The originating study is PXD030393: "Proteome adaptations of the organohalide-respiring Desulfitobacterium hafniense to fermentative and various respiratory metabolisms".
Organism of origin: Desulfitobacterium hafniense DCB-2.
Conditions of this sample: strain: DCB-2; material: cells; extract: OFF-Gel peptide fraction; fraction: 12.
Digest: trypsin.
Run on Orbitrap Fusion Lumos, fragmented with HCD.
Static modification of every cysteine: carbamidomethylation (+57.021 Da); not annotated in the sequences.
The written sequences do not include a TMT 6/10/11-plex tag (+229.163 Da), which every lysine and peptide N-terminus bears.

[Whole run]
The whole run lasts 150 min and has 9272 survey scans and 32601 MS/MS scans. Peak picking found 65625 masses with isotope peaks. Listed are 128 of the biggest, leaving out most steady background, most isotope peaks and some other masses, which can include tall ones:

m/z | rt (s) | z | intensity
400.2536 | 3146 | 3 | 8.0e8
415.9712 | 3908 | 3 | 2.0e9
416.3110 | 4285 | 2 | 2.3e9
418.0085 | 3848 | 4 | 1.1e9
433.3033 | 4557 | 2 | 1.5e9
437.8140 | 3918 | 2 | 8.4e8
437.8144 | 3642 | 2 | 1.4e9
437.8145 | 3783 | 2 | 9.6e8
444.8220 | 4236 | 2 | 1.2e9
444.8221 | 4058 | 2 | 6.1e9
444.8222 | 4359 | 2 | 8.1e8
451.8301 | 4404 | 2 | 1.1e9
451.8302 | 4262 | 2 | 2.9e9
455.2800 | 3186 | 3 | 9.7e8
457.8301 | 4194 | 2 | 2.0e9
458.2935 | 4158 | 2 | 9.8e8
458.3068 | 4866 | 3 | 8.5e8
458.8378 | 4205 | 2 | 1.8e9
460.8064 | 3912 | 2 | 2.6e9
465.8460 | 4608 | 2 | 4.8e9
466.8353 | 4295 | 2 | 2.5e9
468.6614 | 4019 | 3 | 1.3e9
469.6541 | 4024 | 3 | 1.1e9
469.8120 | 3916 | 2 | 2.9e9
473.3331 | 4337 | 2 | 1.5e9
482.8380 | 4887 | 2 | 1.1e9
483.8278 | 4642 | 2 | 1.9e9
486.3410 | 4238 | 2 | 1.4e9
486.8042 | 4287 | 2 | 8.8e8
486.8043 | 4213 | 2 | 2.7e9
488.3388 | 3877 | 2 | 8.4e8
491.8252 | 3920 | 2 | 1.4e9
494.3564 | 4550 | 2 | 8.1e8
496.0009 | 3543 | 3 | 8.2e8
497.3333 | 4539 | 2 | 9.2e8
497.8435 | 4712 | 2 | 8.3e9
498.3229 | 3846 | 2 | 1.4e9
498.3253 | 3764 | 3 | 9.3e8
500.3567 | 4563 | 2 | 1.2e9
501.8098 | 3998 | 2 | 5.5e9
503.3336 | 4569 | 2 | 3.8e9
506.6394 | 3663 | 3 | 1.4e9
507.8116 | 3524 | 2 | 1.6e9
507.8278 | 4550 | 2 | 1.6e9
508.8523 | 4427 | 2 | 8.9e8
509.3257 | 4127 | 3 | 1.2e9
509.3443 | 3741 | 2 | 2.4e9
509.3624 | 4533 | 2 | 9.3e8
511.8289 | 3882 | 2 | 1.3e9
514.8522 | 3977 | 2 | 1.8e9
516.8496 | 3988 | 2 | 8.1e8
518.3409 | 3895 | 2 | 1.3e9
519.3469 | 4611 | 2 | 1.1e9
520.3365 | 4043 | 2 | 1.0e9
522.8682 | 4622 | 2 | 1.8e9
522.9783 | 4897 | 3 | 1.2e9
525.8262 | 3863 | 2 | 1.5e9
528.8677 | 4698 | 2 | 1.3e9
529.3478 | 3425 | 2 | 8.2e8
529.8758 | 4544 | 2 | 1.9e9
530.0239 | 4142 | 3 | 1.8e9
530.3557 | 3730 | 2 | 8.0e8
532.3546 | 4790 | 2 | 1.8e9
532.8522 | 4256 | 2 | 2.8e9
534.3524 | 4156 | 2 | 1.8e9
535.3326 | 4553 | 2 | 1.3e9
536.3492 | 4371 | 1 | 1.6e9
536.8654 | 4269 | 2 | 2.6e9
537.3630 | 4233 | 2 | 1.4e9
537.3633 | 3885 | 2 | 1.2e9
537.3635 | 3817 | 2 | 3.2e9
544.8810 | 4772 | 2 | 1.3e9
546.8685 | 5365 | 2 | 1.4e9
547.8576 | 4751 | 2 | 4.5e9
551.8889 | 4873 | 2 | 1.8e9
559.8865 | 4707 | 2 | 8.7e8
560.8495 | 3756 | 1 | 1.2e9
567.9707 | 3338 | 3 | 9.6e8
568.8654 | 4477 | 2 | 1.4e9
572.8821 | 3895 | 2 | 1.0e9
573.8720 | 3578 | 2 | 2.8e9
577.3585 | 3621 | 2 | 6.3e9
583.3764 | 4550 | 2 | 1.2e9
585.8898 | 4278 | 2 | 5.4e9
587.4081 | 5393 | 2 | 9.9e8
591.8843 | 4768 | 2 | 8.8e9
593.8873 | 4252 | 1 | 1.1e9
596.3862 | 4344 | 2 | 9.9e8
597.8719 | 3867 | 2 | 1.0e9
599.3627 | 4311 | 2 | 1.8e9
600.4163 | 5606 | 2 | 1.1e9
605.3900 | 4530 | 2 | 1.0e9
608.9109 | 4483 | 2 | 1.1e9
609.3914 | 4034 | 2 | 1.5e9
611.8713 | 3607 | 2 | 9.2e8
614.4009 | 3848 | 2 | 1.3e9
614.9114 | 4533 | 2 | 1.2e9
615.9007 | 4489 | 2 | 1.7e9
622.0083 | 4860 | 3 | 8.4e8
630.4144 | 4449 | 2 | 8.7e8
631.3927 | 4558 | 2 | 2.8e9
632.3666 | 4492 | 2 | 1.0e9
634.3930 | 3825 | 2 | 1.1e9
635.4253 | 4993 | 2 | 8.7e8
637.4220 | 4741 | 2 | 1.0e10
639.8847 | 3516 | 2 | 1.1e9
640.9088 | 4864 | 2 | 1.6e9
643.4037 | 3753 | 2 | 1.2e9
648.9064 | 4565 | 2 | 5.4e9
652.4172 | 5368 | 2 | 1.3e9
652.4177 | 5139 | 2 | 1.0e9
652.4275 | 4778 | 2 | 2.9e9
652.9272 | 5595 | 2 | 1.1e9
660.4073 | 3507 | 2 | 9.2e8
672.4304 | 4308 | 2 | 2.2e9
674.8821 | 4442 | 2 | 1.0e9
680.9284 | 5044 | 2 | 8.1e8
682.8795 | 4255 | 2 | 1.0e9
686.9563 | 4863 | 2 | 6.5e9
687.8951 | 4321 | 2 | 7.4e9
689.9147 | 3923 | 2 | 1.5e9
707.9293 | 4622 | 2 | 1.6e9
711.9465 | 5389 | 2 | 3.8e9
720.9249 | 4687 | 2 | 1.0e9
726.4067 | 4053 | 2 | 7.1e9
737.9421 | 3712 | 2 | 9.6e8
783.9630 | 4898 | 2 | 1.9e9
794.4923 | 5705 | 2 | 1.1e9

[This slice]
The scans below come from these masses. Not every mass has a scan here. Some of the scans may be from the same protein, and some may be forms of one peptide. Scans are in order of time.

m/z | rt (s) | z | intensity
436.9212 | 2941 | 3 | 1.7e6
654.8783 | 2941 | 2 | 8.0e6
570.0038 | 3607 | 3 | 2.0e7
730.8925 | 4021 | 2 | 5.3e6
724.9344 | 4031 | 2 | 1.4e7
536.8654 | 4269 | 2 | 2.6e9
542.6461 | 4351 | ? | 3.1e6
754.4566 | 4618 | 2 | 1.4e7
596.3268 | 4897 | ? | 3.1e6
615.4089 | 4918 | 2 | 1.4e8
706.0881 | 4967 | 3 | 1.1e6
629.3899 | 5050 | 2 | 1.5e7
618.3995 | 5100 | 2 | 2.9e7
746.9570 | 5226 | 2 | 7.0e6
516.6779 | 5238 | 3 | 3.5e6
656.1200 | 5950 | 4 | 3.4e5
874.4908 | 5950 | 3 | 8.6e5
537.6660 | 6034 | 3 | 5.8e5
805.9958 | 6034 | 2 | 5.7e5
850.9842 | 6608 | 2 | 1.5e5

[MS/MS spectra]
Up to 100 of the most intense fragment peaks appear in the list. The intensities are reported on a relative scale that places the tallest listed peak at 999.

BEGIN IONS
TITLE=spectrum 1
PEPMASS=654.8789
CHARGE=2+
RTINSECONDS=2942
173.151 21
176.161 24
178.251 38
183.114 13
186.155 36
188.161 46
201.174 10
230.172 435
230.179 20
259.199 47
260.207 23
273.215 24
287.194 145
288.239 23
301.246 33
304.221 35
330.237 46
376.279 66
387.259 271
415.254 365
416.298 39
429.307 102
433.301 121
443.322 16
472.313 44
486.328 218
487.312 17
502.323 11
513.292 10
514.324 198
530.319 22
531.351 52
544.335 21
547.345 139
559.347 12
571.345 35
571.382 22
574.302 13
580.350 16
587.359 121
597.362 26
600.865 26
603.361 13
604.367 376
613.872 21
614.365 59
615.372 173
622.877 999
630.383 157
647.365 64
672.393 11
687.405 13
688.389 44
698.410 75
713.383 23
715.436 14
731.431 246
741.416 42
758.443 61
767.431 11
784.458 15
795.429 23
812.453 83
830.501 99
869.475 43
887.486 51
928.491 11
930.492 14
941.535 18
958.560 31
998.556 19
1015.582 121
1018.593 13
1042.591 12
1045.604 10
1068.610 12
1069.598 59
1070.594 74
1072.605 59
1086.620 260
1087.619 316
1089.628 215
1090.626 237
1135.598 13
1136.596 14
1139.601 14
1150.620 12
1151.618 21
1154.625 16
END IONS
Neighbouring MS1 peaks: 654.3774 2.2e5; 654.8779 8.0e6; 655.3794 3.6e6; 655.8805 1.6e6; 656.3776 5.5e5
Likeliest peptide: GQVTM[+15.9949]NGK
Confidence: 0.99
Labelled peaks:
230.172	intact tag
259.199	a1+
287.194	b1+
376.279	y1+
387.259	a2+
415.254	b2+
433.301	y2+
486.328	a3+
514.324	b3+
530.319	y3-NH3+
547.345	y3+
597.362	b4-H2O+
615.372	b4+
622.877	precursor-CH4SO++
630.383	y4-CH4SO+
698.410	b5-CH4SO+
731.431	y5-CH4SO+
795.429	y5+
812.453	b6-CH4SO+
830.501	y6-CH4SO+
869.475	b7-CH4SO+
958.560	y7-CH4SO+

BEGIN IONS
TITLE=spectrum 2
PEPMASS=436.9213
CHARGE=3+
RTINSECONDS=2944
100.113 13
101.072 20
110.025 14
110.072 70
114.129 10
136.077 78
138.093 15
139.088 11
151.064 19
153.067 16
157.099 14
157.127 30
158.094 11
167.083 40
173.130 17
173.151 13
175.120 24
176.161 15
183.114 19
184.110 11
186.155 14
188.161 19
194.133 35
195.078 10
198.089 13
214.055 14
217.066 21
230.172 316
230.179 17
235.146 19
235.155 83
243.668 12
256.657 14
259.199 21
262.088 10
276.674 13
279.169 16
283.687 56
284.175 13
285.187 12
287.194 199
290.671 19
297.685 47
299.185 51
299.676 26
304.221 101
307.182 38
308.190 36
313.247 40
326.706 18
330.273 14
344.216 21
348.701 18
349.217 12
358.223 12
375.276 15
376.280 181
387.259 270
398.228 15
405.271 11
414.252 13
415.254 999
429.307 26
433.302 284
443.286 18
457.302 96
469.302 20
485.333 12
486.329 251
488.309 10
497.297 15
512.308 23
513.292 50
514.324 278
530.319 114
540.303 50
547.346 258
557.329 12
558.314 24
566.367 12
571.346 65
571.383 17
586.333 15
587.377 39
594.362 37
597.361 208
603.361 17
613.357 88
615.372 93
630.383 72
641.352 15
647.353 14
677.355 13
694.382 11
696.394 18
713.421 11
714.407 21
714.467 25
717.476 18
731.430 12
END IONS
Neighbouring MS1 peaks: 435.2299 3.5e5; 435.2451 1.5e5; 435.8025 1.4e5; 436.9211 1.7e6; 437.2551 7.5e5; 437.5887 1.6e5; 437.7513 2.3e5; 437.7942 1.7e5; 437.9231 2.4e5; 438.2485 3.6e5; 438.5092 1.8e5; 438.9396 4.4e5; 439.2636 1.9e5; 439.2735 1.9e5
Same neutral mass as scan 1, at another charge and at about the same time. Shared peaks include that scan's b1+, b2+, b3+, b4+, y1+, y2+ and y3+.
Likeliest peptide: GQVTM[+15.9949]NGK
Confidence: 0.99
Labelled peaks:
101.072	immonium Q
230.172	intact tag
259.199	a1+
262.088	int(M[+15.9949]N)
287.194	b1+
376.280	y1+
387.259	a2+
398.228	b2-NH3+
415.254	b2+
433.302	y2+
486.329	a3+
497.297	b3-NH3+
514.324	b3+
530.319	y3-NH3+
547.346	y3+
587.377	a4+
597.361	b4-H2O+
615.372	b4+
630.383	y4-CH4SO+
677.355	y4-NH3+
694.382	y4+
731.430	y5-CH4SO+

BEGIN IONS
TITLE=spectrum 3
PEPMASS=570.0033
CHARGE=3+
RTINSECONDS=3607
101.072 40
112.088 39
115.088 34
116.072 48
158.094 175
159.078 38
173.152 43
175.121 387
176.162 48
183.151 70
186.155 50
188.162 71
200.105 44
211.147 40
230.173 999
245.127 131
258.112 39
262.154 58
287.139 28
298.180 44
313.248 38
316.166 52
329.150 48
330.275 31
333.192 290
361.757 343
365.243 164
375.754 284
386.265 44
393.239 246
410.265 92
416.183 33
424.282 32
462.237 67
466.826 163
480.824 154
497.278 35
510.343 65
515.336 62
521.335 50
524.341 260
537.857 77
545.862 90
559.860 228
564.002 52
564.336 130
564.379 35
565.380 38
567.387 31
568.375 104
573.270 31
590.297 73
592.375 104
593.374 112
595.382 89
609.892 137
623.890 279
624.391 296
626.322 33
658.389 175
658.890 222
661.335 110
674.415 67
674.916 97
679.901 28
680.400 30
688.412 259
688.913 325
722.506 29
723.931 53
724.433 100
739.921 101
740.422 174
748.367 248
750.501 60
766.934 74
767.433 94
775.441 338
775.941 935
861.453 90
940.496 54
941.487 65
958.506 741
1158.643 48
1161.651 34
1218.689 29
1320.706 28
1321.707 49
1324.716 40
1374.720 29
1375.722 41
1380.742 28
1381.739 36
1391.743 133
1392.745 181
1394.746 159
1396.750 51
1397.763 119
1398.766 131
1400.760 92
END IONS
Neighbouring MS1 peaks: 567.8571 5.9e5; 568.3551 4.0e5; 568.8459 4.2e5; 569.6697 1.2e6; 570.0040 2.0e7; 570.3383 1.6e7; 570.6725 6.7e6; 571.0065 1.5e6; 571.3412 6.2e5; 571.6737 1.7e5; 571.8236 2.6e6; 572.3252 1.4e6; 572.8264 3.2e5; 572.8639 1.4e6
Likeliest peptide: YKPLSAQEASR
Confidence: 0.99
Labelled peaks:
101.072	immonium Q
112.088	immonium R-NH3
158.094	y1-NH3+
159.078	int(SA)
175.121	y1+
183.151	int(PL-CO)
200.105	int(AQ)
211.147	int(PL)
230.173	intact tag
245.127	y2-NH3+
258.112	int(QE)
262.154	y2+
287.139	y5-NH3++
298.180	int(PLS)
316.166	y3-NH3+
329.150	int(AQE)
333.192	y3+
365.243	a1+
375.754	b2++
393.239	b1+
416.183	int(SAQE)
424.282	b3++
462.237	y4+
480.824	b4++
497.278	int(PLSAQ)
515.336	b5-H2O++
524.341	b5++
559.860	b6++
564.002	precursor-H2O+++
564.336	precursor-NH3+++
573.270	y5-NH3+
590.297	y5+
623.890	b7++
624.391	b7++ isotope
626.322	int(PLSAQE)
658.389	y10++
658.890	y10++ isotope
661.335	y6+
679.901	b8-NH3++
680.400	b8-NH3++ isotope
688.412	b8++
688.913	b8++ isotope
722.506	a2+
723.931	b9++
748.367	y7+
750.501	b2+
861.453	y8+
940.496	y9-H2O+
941.487	y9-NH3+
958.506	y9+

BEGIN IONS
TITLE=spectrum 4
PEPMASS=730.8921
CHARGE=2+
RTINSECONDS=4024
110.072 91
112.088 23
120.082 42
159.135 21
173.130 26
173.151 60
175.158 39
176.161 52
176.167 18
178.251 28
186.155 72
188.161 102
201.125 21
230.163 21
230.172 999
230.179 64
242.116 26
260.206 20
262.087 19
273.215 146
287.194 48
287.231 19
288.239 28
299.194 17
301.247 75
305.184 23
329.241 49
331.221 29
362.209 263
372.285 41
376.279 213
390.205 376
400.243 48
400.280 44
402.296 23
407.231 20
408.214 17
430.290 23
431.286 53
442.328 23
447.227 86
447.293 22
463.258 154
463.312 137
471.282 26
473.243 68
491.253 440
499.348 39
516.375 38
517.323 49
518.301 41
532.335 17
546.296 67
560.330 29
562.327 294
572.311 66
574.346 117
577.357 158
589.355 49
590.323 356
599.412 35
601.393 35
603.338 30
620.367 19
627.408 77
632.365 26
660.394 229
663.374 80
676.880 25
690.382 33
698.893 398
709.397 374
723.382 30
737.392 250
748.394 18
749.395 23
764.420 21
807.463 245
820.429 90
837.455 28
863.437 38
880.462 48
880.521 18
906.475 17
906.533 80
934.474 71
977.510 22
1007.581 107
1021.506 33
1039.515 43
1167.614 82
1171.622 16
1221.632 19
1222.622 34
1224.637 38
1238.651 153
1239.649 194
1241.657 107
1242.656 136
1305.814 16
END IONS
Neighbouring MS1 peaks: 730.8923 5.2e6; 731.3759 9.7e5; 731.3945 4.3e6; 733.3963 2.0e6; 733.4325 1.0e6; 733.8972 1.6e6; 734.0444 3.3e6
Likeliest peptide: CTVFM[+15.9949]NSK
Confidence: 0.99
Labelled peaks:
120.082	immonium F
230.172	intact tag
362.209	a1+
376.279	y1+
390.205	b1+
463.258	a2+
463.312	y2+
473.243	b2-H2O+
491.253	b2+
560.330	y3-NH3+
562.327	a3+
572.311	b3-H2O+
577.357	y3+
590.323	b3+
660.394	y4-CH4SO+
698.893	precursor-CH4SO++
709.397	a4+
737.392	b4+
807.463	y5-CH4SO+
820.429	b5-CH4SO+
906.533	y6-CH4SO+
934.474	b6-CH4SO+
1007.581	y7-CH4SO+
1021.506	b7-CH4SO+

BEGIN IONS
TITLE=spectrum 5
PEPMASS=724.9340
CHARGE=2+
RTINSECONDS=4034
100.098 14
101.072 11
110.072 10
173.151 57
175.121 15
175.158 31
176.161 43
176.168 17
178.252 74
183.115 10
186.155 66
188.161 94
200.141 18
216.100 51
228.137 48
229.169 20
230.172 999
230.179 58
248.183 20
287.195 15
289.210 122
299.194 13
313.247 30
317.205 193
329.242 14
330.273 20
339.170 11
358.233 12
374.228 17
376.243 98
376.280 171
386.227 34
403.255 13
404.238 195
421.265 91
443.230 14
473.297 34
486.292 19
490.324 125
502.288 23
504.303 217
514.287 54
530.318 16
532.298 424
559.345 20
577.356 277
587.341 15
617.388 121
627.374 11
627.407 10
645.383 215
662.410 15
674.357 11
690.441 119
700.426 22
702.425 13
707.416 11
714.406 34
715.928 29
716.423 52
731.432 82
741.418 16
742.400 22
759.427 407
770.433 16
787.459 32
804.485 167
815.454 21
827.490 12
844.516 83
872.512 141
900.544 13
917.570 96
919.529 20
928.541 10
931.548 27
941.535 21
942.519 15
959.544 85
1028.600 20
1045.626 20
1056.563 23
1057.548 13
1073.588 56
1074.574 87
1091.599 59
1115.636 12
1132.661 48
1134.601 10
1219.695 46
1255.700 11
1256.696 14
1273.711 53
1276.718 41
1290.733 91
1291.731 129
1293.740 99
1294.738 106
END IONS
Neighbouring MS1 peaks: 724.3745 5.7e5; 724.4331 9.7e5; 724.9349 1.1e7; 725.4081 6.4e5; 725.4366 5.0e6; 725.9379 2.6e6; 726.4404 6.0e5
Likeliest peptide: SSQLNLSNK
Confidence: 0.99
Labelled peaks:
101.072	immonium Q
200.141	int(LN-CO)
216.100	int(SQ)
228.137	int(LN)
230.172	intact tag
289.210	a1+
317.205	b1+
376.243	a2+
376.280	y1+
386.227	b2-H2O+
404.238	b2+
443.230	int(SQLN)
473.297	y2-NH3+
490.324	y2+
504.303	a3+
514.287	b3-H2O+
532.298	b3+
559.345	y3-H2O+
577.356	y3+
617.388	a4+
627.374	b4-H2O+
645.383	b4+
690.441	y4+
715.928	precursor-H2O++
716.423	precursor-NH3++
731.432	a5+
741.418	b5-H2O+
742.400	b5-NH3+
759.427	b5+
787.459	y5-NH3+
804.485	y5+
844.516	a6+
872.512	b6+
900.544	y6-NH3+
917.570	y6+
931.548	a7+
941.535	b7-H2O+
942.519	b7-NH3+
959.544	b7+
1028.600	y7-NH3+
1045.626	y7+
1056.563	b8-NH3+
1073.588	b8+
1115.636	y8-NH3+
1132.661	y8+

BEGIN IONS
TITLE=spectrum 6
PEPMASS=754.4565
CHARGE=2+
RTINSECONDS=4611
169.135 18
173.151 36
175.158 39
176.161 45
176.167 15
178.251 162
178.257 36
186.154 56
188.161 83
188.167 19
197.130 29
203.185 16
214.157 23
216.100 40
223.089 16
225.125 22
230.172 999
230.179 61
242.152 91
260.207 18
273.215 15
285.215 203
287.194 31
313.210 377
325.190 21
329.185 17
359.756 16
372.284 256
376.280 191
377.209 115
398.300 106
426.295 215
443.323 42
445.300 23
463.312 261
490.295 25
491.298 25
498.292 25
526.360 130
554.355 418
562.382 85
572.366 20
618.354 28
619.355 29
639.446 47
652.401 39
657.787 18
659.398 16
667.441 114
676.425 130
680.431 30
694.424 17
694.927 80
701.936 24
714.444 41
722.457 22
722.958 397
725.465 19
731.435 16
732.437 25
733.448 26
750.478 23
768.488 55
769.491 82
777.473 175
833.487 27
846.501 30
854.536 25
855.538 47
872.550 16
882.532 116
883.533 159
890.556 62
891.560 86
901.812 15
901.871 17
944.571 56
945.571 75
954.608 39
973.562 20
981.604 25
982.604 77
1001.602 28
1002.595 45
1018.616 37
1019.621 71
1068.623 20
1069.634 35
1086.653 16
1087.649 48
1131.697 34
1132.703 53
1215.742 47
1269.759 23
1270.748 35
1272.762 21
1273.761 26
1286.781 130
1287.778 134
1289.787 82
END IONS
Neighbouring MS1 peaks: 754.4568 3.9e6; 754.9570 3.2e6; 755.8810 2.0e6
Likeliest peptide: M[+15.9949]IQITNVSK
Confidence: 0.99
Labelled peaks:
230.172	intact tag
376.280	y1+
377.209	b1+
426.295	b2-CH4SO+
445.300	y2-H2O+
463.312	y2+
490.295	b2+
554.355	b3-CH4SO+
562.382	y3+
618.354	b3+
659.398	y4-NH3+
667.441	b4-CH4SO+
676.425	y4+
722.457	precursor-CH4SO++
731.435	b4+
768.488	b5-CH4SO+
777.473	y5+
872.550	y6-H2O+
882.532	b6-CH4SO+
890.556	y6+
981.604	b7-CH4SO+
1018.616	y7+
1131.697	y8+

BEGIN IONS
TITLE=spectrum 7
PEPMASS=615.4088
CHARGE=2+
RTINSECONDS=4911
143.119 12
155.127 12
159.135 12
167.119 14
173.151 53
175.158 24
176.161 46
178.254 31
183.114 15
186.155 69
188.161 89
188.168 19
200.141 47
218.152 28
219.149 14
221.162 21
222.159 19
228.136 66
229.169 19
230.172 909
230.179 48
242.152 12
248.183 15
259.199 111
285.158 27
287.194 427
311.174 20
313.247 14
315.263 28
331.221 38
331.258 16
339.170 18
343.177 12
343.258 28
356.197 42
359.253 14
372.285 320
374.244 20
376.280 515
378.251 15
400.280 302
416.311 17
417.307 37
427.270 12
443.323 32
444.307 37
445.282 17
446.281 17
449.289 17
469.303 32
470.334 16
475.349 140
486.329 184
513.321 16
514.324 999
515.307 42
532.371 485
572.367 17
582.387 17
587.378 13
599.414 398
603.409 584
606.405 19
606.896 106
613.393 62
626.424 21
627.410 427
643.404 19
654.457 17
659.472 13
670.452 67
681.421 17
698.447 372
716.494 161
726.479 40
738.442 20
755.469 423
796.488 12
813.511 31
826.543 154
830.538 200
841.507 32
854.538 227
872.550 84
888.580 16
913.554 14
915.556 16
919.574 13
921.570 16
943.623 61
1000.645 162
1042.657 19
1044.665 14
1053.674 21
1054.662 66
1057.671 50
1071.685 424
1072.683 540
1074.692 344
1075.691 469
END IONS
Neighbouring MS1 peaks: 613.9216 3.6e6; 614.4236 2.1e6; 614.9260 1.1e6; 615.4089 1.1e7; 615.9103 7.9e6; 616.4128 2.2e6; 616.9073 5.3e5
Likeliest peptide: GLNIAGVK
Confidence: 0.99
Labelled peaks:
200.141	int(LN-CO)
228.136	int(LN)
230.172	intact tag
242.152	int(IAG)
259.199	a1+
287.194	b1+
356.197	int(NIAG)
359.253	y1-NH3+
372.285	a2+
376.280	y1+
400.280	b2+
475.349	y2+
486.329	a3+
514.324	b3+
532.371	y3+
599.414	a4+
603.409	y4+
606.405	precursor-H2O++
606.896	precursor-NH3++
627.410	b4+
670.452	a5+
681.421	b5-NH3+
698.447	b5+
716.494	y5+
738.442	b6-NH3+
755.469	b6+
813.511	y6-NH3+
826.543	a7+
830.538	y6+
854.538	b7+
943.623	y7+

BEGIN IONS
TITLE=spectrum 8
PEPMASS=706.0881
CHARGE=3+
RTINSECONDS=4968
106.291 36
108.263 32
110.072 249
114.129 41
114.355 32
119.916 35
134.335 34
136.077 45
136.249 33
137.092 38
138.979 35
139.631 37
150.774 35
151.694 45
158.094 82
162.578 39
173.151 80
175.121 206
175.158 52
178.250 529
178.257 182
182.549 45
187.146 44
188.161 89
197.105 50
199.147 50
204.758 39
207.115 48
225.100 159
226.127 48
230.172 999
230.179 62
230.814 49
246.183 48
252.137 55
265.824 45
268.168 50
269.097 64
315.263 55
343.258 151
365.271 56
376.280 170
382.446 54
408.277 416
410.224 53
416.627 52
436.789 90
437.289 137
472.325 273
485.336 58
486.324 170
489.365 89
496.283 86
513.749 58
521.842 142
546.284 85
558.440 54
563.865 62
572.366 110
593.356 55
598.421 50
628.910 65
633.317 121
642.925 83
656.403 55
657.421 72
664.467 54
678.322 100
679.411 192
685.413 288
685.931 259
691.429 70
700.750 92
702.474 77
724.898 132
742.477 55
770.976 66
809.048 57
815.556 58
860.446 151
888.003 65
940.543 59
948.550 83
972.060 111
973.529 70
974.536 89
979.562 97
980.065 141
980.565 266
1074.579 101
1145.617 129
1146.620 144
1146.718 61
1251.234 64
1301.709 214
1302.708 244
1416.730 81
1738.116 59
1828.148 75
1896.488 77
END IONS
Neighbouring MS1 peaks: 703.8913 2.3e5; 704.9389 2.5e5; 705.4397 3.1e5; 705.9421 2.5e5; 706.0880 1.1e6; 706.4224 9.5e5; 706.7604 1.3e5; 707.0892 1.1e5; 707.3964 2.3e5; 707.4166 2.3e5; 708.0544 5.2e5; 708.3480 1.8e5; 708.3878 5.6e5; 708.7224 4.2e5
Likeliest peptide: IKDGVATLNLSHSFR
Confidence: 0.99
Labelled peaks:
110.072	immonium H
158.094	y1-NH3+
175.121	y1+
230.172	intact tag
315.263	a1+
343.258	b1+
408.277	b3++
436.789	b4++
486.324	b5++
521.842	b6++
546.284	y4+
572.366	b7++
628.910	b8++
633.317	y5+
685.931	b9++
742.477	b10++
860.446	y7+
973.529	y8+
1074.579	y9+
1145.617	y10+
1146.620	y10+ isotope
1301.709	y12+
1302.708	y12+ isotope
1416.730	y13+

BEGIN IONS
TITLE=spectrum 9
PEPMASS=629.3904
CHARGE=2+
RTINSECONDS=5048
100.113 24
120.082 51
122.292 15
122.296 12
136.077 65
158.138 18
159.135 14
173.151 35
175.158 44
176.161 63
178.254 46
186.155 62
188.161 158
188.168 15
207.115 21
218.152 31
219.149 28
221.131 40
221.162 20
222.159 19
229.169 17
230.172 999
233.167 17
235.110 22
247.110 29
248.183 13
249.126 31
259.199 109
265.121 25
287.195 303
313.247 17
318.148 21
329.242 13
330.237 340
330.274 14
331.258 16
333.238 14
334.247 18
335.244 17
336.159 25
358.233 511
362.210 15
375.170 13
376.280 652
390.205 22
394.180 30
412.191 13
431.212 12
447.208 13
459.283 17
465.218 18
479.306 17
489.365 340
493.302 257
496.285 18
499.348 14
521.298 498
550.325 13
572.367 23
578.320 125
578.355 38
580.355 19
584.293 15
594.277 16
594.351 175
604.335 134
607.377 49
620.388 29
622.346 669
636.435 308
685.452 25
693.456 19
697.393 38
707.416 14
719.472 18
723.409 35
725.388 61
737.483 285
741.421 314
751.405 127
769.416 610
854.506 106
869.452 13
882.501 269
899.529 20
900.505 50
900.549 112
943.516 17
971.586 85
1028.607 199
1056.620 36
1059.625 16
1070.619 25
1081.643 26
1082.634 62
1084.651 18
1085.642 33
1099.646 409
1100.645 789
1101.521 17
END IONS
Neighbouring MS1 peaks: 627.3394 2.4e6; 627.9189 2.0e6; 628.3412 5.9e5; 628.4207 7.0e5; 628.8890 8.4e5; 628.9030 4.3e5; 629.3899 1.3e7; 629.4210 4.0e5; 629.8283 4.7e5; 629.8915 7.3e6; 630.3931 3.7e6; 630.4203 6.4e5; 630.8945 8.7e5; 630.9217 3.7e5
Likeliest peptide: GAYTFIK
Confidence: 0.99
Labelled peaks:
120.082	immonium F
136.077	immonium Y
207.115	int(AY-CO)
221.131	int(TF-CO)
230.172	intact tag
235.110	int(AY)
247.110	int(YT-H2O)
249.126	int(TF)
259.199	a1+
265.121	int(YT)
287.195	b1+
318.148	int(AYT-H2O)
330.237	a2+
336.159	int(AYT)
358.233	b2+
362.210	int(TFI)
376.280	y1+
394.180	int(YTF-H2O)
412.191	int(YTF)
489.365	y2+
493.302	a3+
521.298	b3+
594.351	a4+
604.335	b4-H2O+
620.388	precursor-H2O++
622.346	b4+
636.435	y3+
719.472	y4-H2O+
737.483	y4+
741.421	a5+
751.405	b5-H2O+
769.416	b5+
854.506	a6+
882.501	b6+
900.549	y5+
971.586	y6+

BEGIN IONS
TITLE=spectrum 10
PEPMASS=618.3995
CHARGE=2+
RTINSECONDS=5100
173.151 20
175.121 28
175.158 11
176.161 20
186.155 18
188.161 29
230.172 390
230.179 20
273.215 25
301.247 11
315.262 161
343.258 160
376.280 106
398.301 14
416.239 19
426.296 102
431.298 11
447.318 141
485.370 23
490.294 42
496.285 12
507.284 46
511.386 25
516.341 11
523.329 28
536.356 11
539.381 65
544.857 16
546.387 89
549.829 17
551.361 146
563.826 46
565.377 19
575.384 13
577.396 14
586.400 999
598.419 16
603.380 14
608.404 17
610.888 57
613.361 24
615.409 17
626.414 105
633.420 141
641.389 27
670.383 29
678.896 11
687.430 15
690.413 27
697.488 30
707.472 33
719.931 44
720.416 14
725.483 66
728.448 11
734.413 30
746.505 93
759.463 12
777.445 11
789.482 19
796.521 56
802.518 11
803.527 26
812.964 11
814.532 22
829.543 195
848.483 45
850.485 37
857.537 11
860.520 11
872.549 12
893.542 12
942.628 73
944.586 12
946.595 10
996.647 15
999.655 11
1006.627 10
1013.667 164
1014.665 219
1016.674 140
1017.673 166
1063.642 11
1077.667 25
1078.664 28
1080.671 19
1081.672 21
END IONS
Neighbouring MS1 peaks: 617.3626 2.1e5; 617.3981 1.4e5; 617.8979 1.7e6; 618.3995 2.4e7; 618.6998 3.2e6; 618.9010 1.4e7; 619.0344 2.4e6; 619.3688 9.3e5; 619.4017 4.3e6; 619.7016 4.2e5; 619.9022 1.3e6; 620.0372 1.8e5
Likeliest peptide: LM[+15.9949]LSVAK
Confidence: 0.99
Labelled peaks:
230.172	intact tag
315.262	a1+
343.258	b1+
376.280	y1+
426.296	b2-CH4SO+
447.318	y2+
490.294	b2+
539.381	b3-CH4SO+
546.387	y3+
575.384	a3+
586.400	precursor-CH4SO++
603.380	b3+
615.409	y4-H2O+
626.414	b4-CH4SO+
633.420	y4+
690.413	b4+
725.483	b5-CH4SO+
746.505	y5+
789.482	b5+
796.521	b6-CH4SO+
829.543	y6-CH4SO+
860.520	b6+
893.542	y6+

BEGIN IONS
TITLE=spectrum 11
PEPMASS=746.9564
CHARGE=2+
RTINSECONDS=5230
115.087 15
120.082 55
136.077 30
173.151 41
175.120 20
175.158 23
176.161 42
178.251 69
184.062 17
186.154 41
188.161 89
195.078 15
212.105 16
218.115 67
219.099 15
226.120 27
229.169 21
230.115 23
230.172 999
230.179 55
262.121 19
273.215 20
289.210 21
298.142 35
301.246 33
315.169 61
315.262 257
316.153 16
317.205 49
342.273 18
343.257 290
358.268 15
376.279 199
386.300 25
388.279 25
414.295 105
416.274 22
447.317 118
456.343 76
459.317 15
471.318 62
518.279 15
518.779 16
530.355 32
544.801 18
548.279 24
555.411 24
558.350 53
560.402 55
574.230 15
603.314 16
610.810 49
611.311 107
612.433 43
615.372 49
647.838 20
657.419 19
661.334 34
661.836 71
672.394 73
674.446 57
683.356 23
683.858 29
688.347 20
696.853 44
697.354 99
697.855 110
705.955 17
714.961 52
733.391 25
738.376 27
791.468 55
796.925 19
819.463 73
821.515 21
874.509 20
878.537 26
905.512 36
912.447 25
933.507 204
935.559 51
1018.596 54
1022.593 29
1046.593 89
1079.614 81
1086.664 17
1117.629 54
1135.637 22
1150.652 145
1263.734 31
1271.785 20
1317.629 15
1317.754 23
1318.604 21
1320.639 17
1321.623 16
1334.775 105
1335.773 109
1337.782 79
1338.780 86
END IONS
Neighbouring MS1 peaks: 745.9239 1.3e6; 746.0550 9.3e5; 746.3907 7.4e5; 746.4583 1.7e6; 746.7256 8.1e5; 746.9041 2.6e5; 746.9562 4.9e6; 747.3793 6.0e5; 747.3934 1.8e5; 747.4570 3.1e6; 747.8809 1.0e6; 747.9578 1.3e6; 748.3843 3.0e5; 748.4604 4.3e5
Likeliest peptide: IAGSGGFNLAK
Confidence: 0.99
Labelled peaks:
120.082	immonium F
230.172	intact tag
262.121	int(GGF)
315.262	a1+
343.257	b1+
358.268	y1-H2O+
376.279	y1+
386.300	a2+
414.295	b2+
447.317	y2+
471.318	b3+
530.355	a4+
558.350	b4+
560.402	y3+
615.372	b5+
657.419	y4-NH3+
672.394	b6+
674.446	y4+
791.468	a7+
819.463	b7+
821.515	y5+
878.537	y6+
905.512	a8+
933.507	b8+
935.559	y7+
1018.596	a9+
1022.593	y8+
1046.593	b9+
1079.614	y9+
1117.629	b10+
1150.652	y10+

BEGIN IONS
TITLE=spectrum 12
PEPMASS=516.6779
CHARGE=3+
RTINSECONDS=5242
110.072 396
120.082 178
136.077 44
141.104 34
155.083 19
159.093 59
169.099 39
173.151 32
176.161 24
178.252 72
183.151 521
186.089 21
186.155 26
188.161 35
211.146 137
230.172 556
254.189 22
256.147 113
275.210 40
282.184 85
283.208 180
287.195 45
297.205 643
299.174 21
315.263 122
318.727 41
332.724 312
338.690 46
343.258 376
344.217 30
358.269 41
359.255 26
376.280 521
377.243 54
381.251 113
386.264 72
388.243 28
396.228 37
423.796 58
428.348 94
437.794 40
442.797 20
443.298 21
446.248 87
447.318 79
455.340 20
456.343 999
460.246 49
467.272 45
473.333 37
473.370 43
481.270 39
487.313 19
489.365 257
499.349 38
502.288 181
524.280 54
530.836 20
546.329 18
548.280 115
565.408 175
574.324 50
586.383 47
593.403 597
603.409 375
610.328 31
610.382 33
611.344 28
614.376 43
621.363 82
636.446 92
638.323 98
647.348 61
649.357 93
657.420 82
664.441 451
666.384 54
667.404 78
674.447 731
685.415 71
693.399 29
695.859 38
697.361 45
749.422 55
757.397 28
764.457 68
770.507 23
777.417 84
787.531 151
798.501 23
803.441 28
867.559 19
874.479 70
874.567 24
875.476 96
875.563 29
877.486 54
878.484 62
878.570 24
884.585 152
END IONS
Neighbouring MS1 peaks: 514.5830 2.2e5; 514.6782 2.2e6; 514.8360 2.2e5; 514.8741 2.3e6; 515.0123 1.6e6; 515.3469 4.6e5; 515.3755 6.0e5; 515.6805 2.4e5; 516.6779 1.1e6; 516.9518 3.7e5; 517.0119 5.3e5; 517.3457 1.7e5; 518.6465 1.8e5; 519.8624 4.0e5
Likeliest peptide: LLHAPIANLK
Confidence: 0.99
Labelled peaks:
110.072	immonium H
141.104	int(AP-CO)
169.099	int(AP)
183.151	int(PI-CO)
186.089	int(AN)
211.146	int(PI)
230.172	intact tag
282.184	int(API)
297.205	b3++
299.174	int(IAN)
315.263	a1+
332.724	b4++
343.258	b1+
358.269	y1-H2O+
359.255	y1-NH3+
376.280	y1+
381.251	b5++
396.228	int(PIAN)
428.348	a2+
437.794	b6++
442.797	y6++
443.298	y6++ isotope
456.343	b2+
489.365	y2+
565.408	a3+
586.383	y3-NH3+
593.403	b3+
603.409	y3+
636.446	a4+
657.420	y4-NH3+
664.441	b4+
674.447	y4+
770.507	y5-NH3+
787.531	y5+
867.559	y6-NH3+
884.585	y6+

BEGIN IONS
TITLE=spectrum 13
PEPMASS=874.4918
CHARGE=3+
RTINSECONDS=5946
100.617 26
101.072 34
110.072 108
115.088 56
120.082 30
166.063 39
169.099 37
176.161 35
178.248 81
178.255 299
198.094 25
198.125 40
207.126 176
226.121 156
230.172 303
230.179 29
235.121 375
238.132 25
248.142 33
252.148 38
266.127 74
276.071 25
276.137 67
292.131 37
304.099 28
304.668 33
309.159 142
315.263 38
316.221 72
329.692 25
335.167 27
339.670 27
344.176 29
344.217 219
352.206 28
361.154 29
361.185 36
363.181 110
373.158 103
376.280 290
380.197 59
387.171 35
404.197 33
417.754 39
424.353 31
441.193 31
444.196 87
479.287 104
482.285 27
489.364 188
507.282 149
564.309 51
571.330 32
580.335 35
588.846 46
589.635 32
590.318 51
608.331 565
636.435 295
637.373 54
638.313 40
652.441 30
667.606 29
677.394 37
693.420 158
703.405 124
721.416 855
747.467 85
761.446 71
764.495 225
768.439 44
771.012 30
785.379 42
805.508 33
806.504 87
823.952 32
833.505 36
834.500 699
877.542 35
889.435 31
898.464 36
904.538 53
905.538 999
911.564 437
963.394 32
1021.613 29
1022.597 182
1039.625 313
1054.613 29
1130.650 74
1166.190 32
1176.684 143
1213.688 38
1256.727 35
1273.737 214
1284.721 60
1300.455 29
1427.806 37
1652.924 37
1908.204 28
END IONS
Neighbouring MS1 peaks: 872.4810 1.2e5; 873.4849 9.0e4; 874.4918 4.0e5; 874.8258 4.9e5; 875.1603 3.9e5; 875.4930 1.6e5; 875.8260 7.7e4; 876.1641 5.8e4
Likeliest peptide: NYTIIAPQM[+15.9949]APHQFQFLK
Confidence: 0.99
Labelled peaks:
101.072	immonium Q
110.072	immonium H
120.082	immonium F
169.099	int(AP)
198.125	int(PQ-CO)
207.126	int(PH-CO)
226.121	int(PQ)
230.172	intact tag
235.121	int(PH)
238.132	int(HQ-CO)
248.142	int(QF-CO)
266.127	int(HQ)
276.137	int(QF)
316.221	a1+
344.217	b1+
363.181	int(PHQ)
373.158	int(PQM[+15.9949])
376.280	y1+
404.197	int(QFQ)
444.196	int(APQM[+15.9949])
479.287	a2+
489.364	y2+
507.282	b2+
580.335	a3+
588.846	y7++
590.318	b3-H2O+
608.331	b3+
636.435	y3+
637.373	y8++
638.313	int(PHQFQ)
693.420	a4+
703.405	b4-H2O+
721.416	b4+
747.467	y4-NH3+
764.495	y4+
785.379	int(PHQFQF)
806.504	a5+
834.500	b5+
877.542	a6+
905.538	b6+
911.564	y5+
1022.597	y6-NH3+
1039.625	y6+
1130.650	b8+
1176.684	y7+
1213.688	b9-CH4SO+
1273.737	y8+
1284.721	b10-CH4SO+
1427.806	y10-CH4SO+
1652.924	y12-CH4SO+

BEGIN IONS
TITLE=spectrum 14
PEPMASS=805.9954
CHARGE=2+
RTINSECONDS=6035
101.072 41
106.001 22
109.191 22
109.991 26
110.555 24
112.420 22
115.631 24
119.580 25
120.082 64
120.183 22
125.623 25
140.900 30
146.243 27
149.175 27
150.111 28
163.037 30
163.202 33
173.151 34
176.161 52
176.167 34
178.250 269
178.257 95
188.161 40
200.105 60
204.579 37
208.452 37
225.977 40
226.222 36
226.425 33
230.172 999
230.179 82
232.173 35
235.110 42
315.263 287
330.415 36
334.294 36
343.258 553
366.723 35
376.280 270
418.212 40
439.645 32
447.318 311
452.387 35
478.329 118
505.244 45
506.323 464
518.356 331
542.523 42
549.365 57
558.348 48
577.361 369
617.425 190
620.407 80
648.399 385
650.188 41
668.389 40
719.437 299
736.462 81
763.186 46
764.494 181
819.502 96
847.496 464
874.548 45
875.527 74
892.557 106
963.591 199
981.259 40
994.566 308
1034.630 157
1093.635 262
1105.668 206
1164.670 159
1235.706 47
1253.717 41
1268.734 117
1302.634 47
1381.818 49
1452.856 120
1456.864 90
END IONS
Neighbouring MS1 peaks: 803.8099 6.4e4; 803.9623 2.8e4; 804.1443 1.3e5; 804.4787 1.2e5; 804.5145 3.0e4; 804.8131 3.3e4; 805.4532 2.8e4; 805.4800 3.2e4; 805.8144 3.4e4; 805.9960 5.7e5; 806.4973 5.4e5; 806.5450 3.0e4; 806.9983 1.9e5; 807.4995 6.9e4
Likeliest peptide: LYAAAQFVAAK
Confidence: 0.99
Labelled peaks:
101.072	immonium Q
120.082	immonium F
200.105	int(AQ)
230.172	intact tag
235.110	int(YA)
315.263	a1+
343.258	b1+
376.280	y1+
418.212	int(AAQF)
447.318	y2+
478.329	a2+
506.323	b2+
518.356	y3+
549.365	a3+
577.361	b3+
617.425	y4+
620.407	a4+
648.399	b4+
719.437	b5+
764.494	y5+
819.502	a6+
847.496	b6+
875.527	y6-NH3+
892.557	y6+
963.591	y7+
994.566	b7+
1034.630	y8+
1093.635	b8+
1105.668	y9+
1164.670	b9+
1235.706	b10+
1268.734	y10+

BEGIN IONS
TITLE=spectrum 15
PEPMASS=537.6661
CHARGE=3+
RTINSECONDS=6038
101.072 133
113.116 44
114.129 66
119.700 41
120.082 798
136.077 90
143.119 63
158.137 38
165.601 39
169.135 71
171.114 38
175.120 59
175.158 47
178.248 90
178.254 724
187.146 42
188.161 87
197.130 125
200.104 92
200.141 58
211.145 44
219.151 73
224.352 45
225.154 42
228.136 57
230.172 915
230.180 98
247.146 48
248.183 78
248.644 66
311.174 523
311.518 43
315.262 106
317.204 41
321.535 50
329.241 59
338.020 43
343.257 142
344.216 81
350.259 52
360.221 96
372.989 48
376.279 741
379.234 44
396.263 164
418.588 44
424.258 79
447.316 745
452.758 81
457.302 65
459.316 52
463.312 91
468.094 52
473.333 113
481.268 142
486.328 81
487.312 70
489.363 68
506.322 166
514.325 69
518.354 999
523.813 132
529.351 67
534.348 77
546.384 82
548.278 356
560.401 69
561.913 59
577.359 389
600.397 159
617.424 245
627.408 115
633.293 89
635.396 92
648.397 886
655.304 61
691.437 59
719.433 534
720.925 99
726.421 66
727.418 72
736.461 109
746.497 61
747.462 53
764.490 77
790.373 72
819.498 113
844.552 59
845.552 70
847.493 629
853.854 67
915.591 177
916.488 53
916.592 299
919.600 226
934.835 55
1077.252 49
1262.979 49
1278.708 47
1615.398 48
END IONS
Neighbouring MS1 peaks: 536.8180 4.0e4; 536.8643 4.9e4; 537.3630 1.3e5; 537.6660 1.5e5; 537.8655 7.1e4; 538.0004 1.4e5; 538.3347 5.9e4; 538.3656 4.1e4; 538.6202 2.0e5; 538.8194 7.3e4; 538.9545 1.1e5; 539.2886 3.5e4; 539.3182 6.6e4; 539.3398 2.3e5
The same neutral mass as scan 14, in a different charge state and at about the same time. Recurring here: that scan's b4+, b5+, b6+, y1+, y2+, y3+, y4+ and y5+.
Likeliest peptide: LYAAAQFVAAK
Confidence: 0.99
Labelled peaks:
101.072	immonium Q
120.082	immonium F
136.077	immonium Y
143.119	int(VA-CO)
171.114	int(VA)
200.104	int(AQ)
219.151	int(FV-CO)
230.172	intact tag
247.146	int(FV)
315.262	a1+
343.257	b1+
376.279	y1+
447.316	y2+
506.322	b2+
518.354	y3+
577.359	b3+
600.397	y4-NH3+
617.424	y4+
648.397	b4+
691.437	a5+
719.433	b5+
747.462	y5-NH3+
764.490	y5+
819.498	a6+
847.493	b6+

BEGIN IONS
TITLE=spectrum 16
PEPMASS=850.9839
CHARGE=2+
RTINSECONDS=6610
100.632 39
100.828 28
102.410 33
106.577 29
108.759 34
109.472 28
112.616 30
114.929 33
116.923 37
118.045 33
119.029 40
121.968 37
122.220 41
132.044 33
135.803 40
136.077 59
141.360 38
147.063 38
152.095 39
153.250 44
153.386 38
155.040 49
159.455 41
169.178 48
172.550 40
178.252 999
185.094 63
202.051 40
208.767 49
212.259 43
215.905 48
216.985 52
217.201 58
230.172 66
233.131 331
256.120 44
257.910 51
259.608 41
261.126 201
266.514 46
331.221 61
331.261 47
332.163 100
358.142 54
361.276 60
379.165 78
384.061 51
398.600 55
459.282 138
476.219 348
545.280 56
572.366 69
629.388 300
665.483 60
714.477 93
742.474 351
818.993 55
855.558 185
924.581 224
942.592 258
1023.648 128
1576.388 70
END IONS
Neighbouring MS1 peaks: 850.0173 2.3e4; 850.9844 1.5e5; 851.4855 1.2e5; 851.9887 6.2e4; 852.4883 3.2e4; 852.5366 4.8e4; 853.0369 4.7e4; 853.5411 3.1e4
Likeliest peptide: unknown

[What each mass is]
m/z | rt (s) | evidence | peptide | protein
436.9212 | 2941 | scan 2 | GQVTM[+15.9949]NGK | ftsE
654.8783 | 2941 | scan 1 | GQVTM[+15.9949]NGK | ftsE
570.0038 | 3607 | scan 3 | YKPLSAQEASR | CoA-substrate-specific enzyme activase (B8FYN3)
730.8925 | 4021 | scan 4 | CTVFM[+15.9949]NSK | CoA-substrate-specific enzyme activase (B8FYN3)
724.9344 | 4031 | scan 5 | SSQLNLSNK | hemA
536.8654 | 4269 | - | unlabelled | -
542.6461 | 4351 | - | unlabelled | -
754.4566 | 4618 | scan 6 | M[+15.9949]IQITNVSK | ftsE
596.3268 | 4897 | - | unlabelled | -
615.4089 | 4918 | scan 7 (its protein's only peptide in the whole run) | GLNIAGVK | Transcriptional regulator, MerR family (B8FUH0) (rests on one peptide)
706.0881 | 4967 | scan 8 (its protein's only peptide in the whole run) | IKDGVATLNLSHSFR | Spore germination protein-like protein (B8FTY3) (rests on one peptide)
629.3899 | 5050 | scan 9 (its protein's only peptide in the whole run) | GAYTFIK | Nickel-dependent hydrogenase large subunit (B8G2D8) (rests on one peptide)
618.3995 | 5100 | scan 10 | LM[+15.9949]LSVAK | CoA-substrate-specific enzyme activase (B8FYN3)
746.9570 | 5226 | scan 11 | IAGSGGFNLAK | CoA-substrate-specific enzyme activase (B8FYN3)
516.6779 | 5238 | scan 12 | LLHAPIANLK | hemA
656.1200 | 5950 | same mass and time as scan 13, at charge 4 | NYTIIAPQM[+15.9949]APHQFQFLK | CoA-substrate-specific enzyme activase (B8FYN3)
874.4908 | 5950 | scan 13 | NYTIIAPQM[+15.9949]APHQFQFLK | CoA-substrate-specific enzyme activase (B8FYN3)
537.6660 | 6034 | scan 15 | LYAAAQFVAAK | CoA-substrate-specific enzyme activase (B8FYN3)
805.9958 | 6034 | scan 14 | LYAAAQFVAAK | CoA-substrate-specific enzyme activase (B8FYN3)
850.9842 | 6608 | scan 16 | unlabelled | -

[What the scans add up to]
- Scans 1, 2 and 6: 2 peptides of Cell division ATP-binding protein FtsE (ftsE, B8FYY5). These scans cover residues 1-9 and 57-64 of its 228 residues.
- Scans 3, 4, 10, 11, 13, 14 and 15: 6 peptides of CoA-substrate-specific enzyme activase (Dhaf_2933, B8FYN3). These scans cover residues 63-73, 484-491, 659-669, 913-923, 1011-1028 and 1399-1405 of its 1415 residues.
- Scans 5 and 12: 2 peptides of Glutamyl-tRNA reductase (hemA, B8G2M3). These scans cover residues 128-136 and 389-398 of its 443 residues.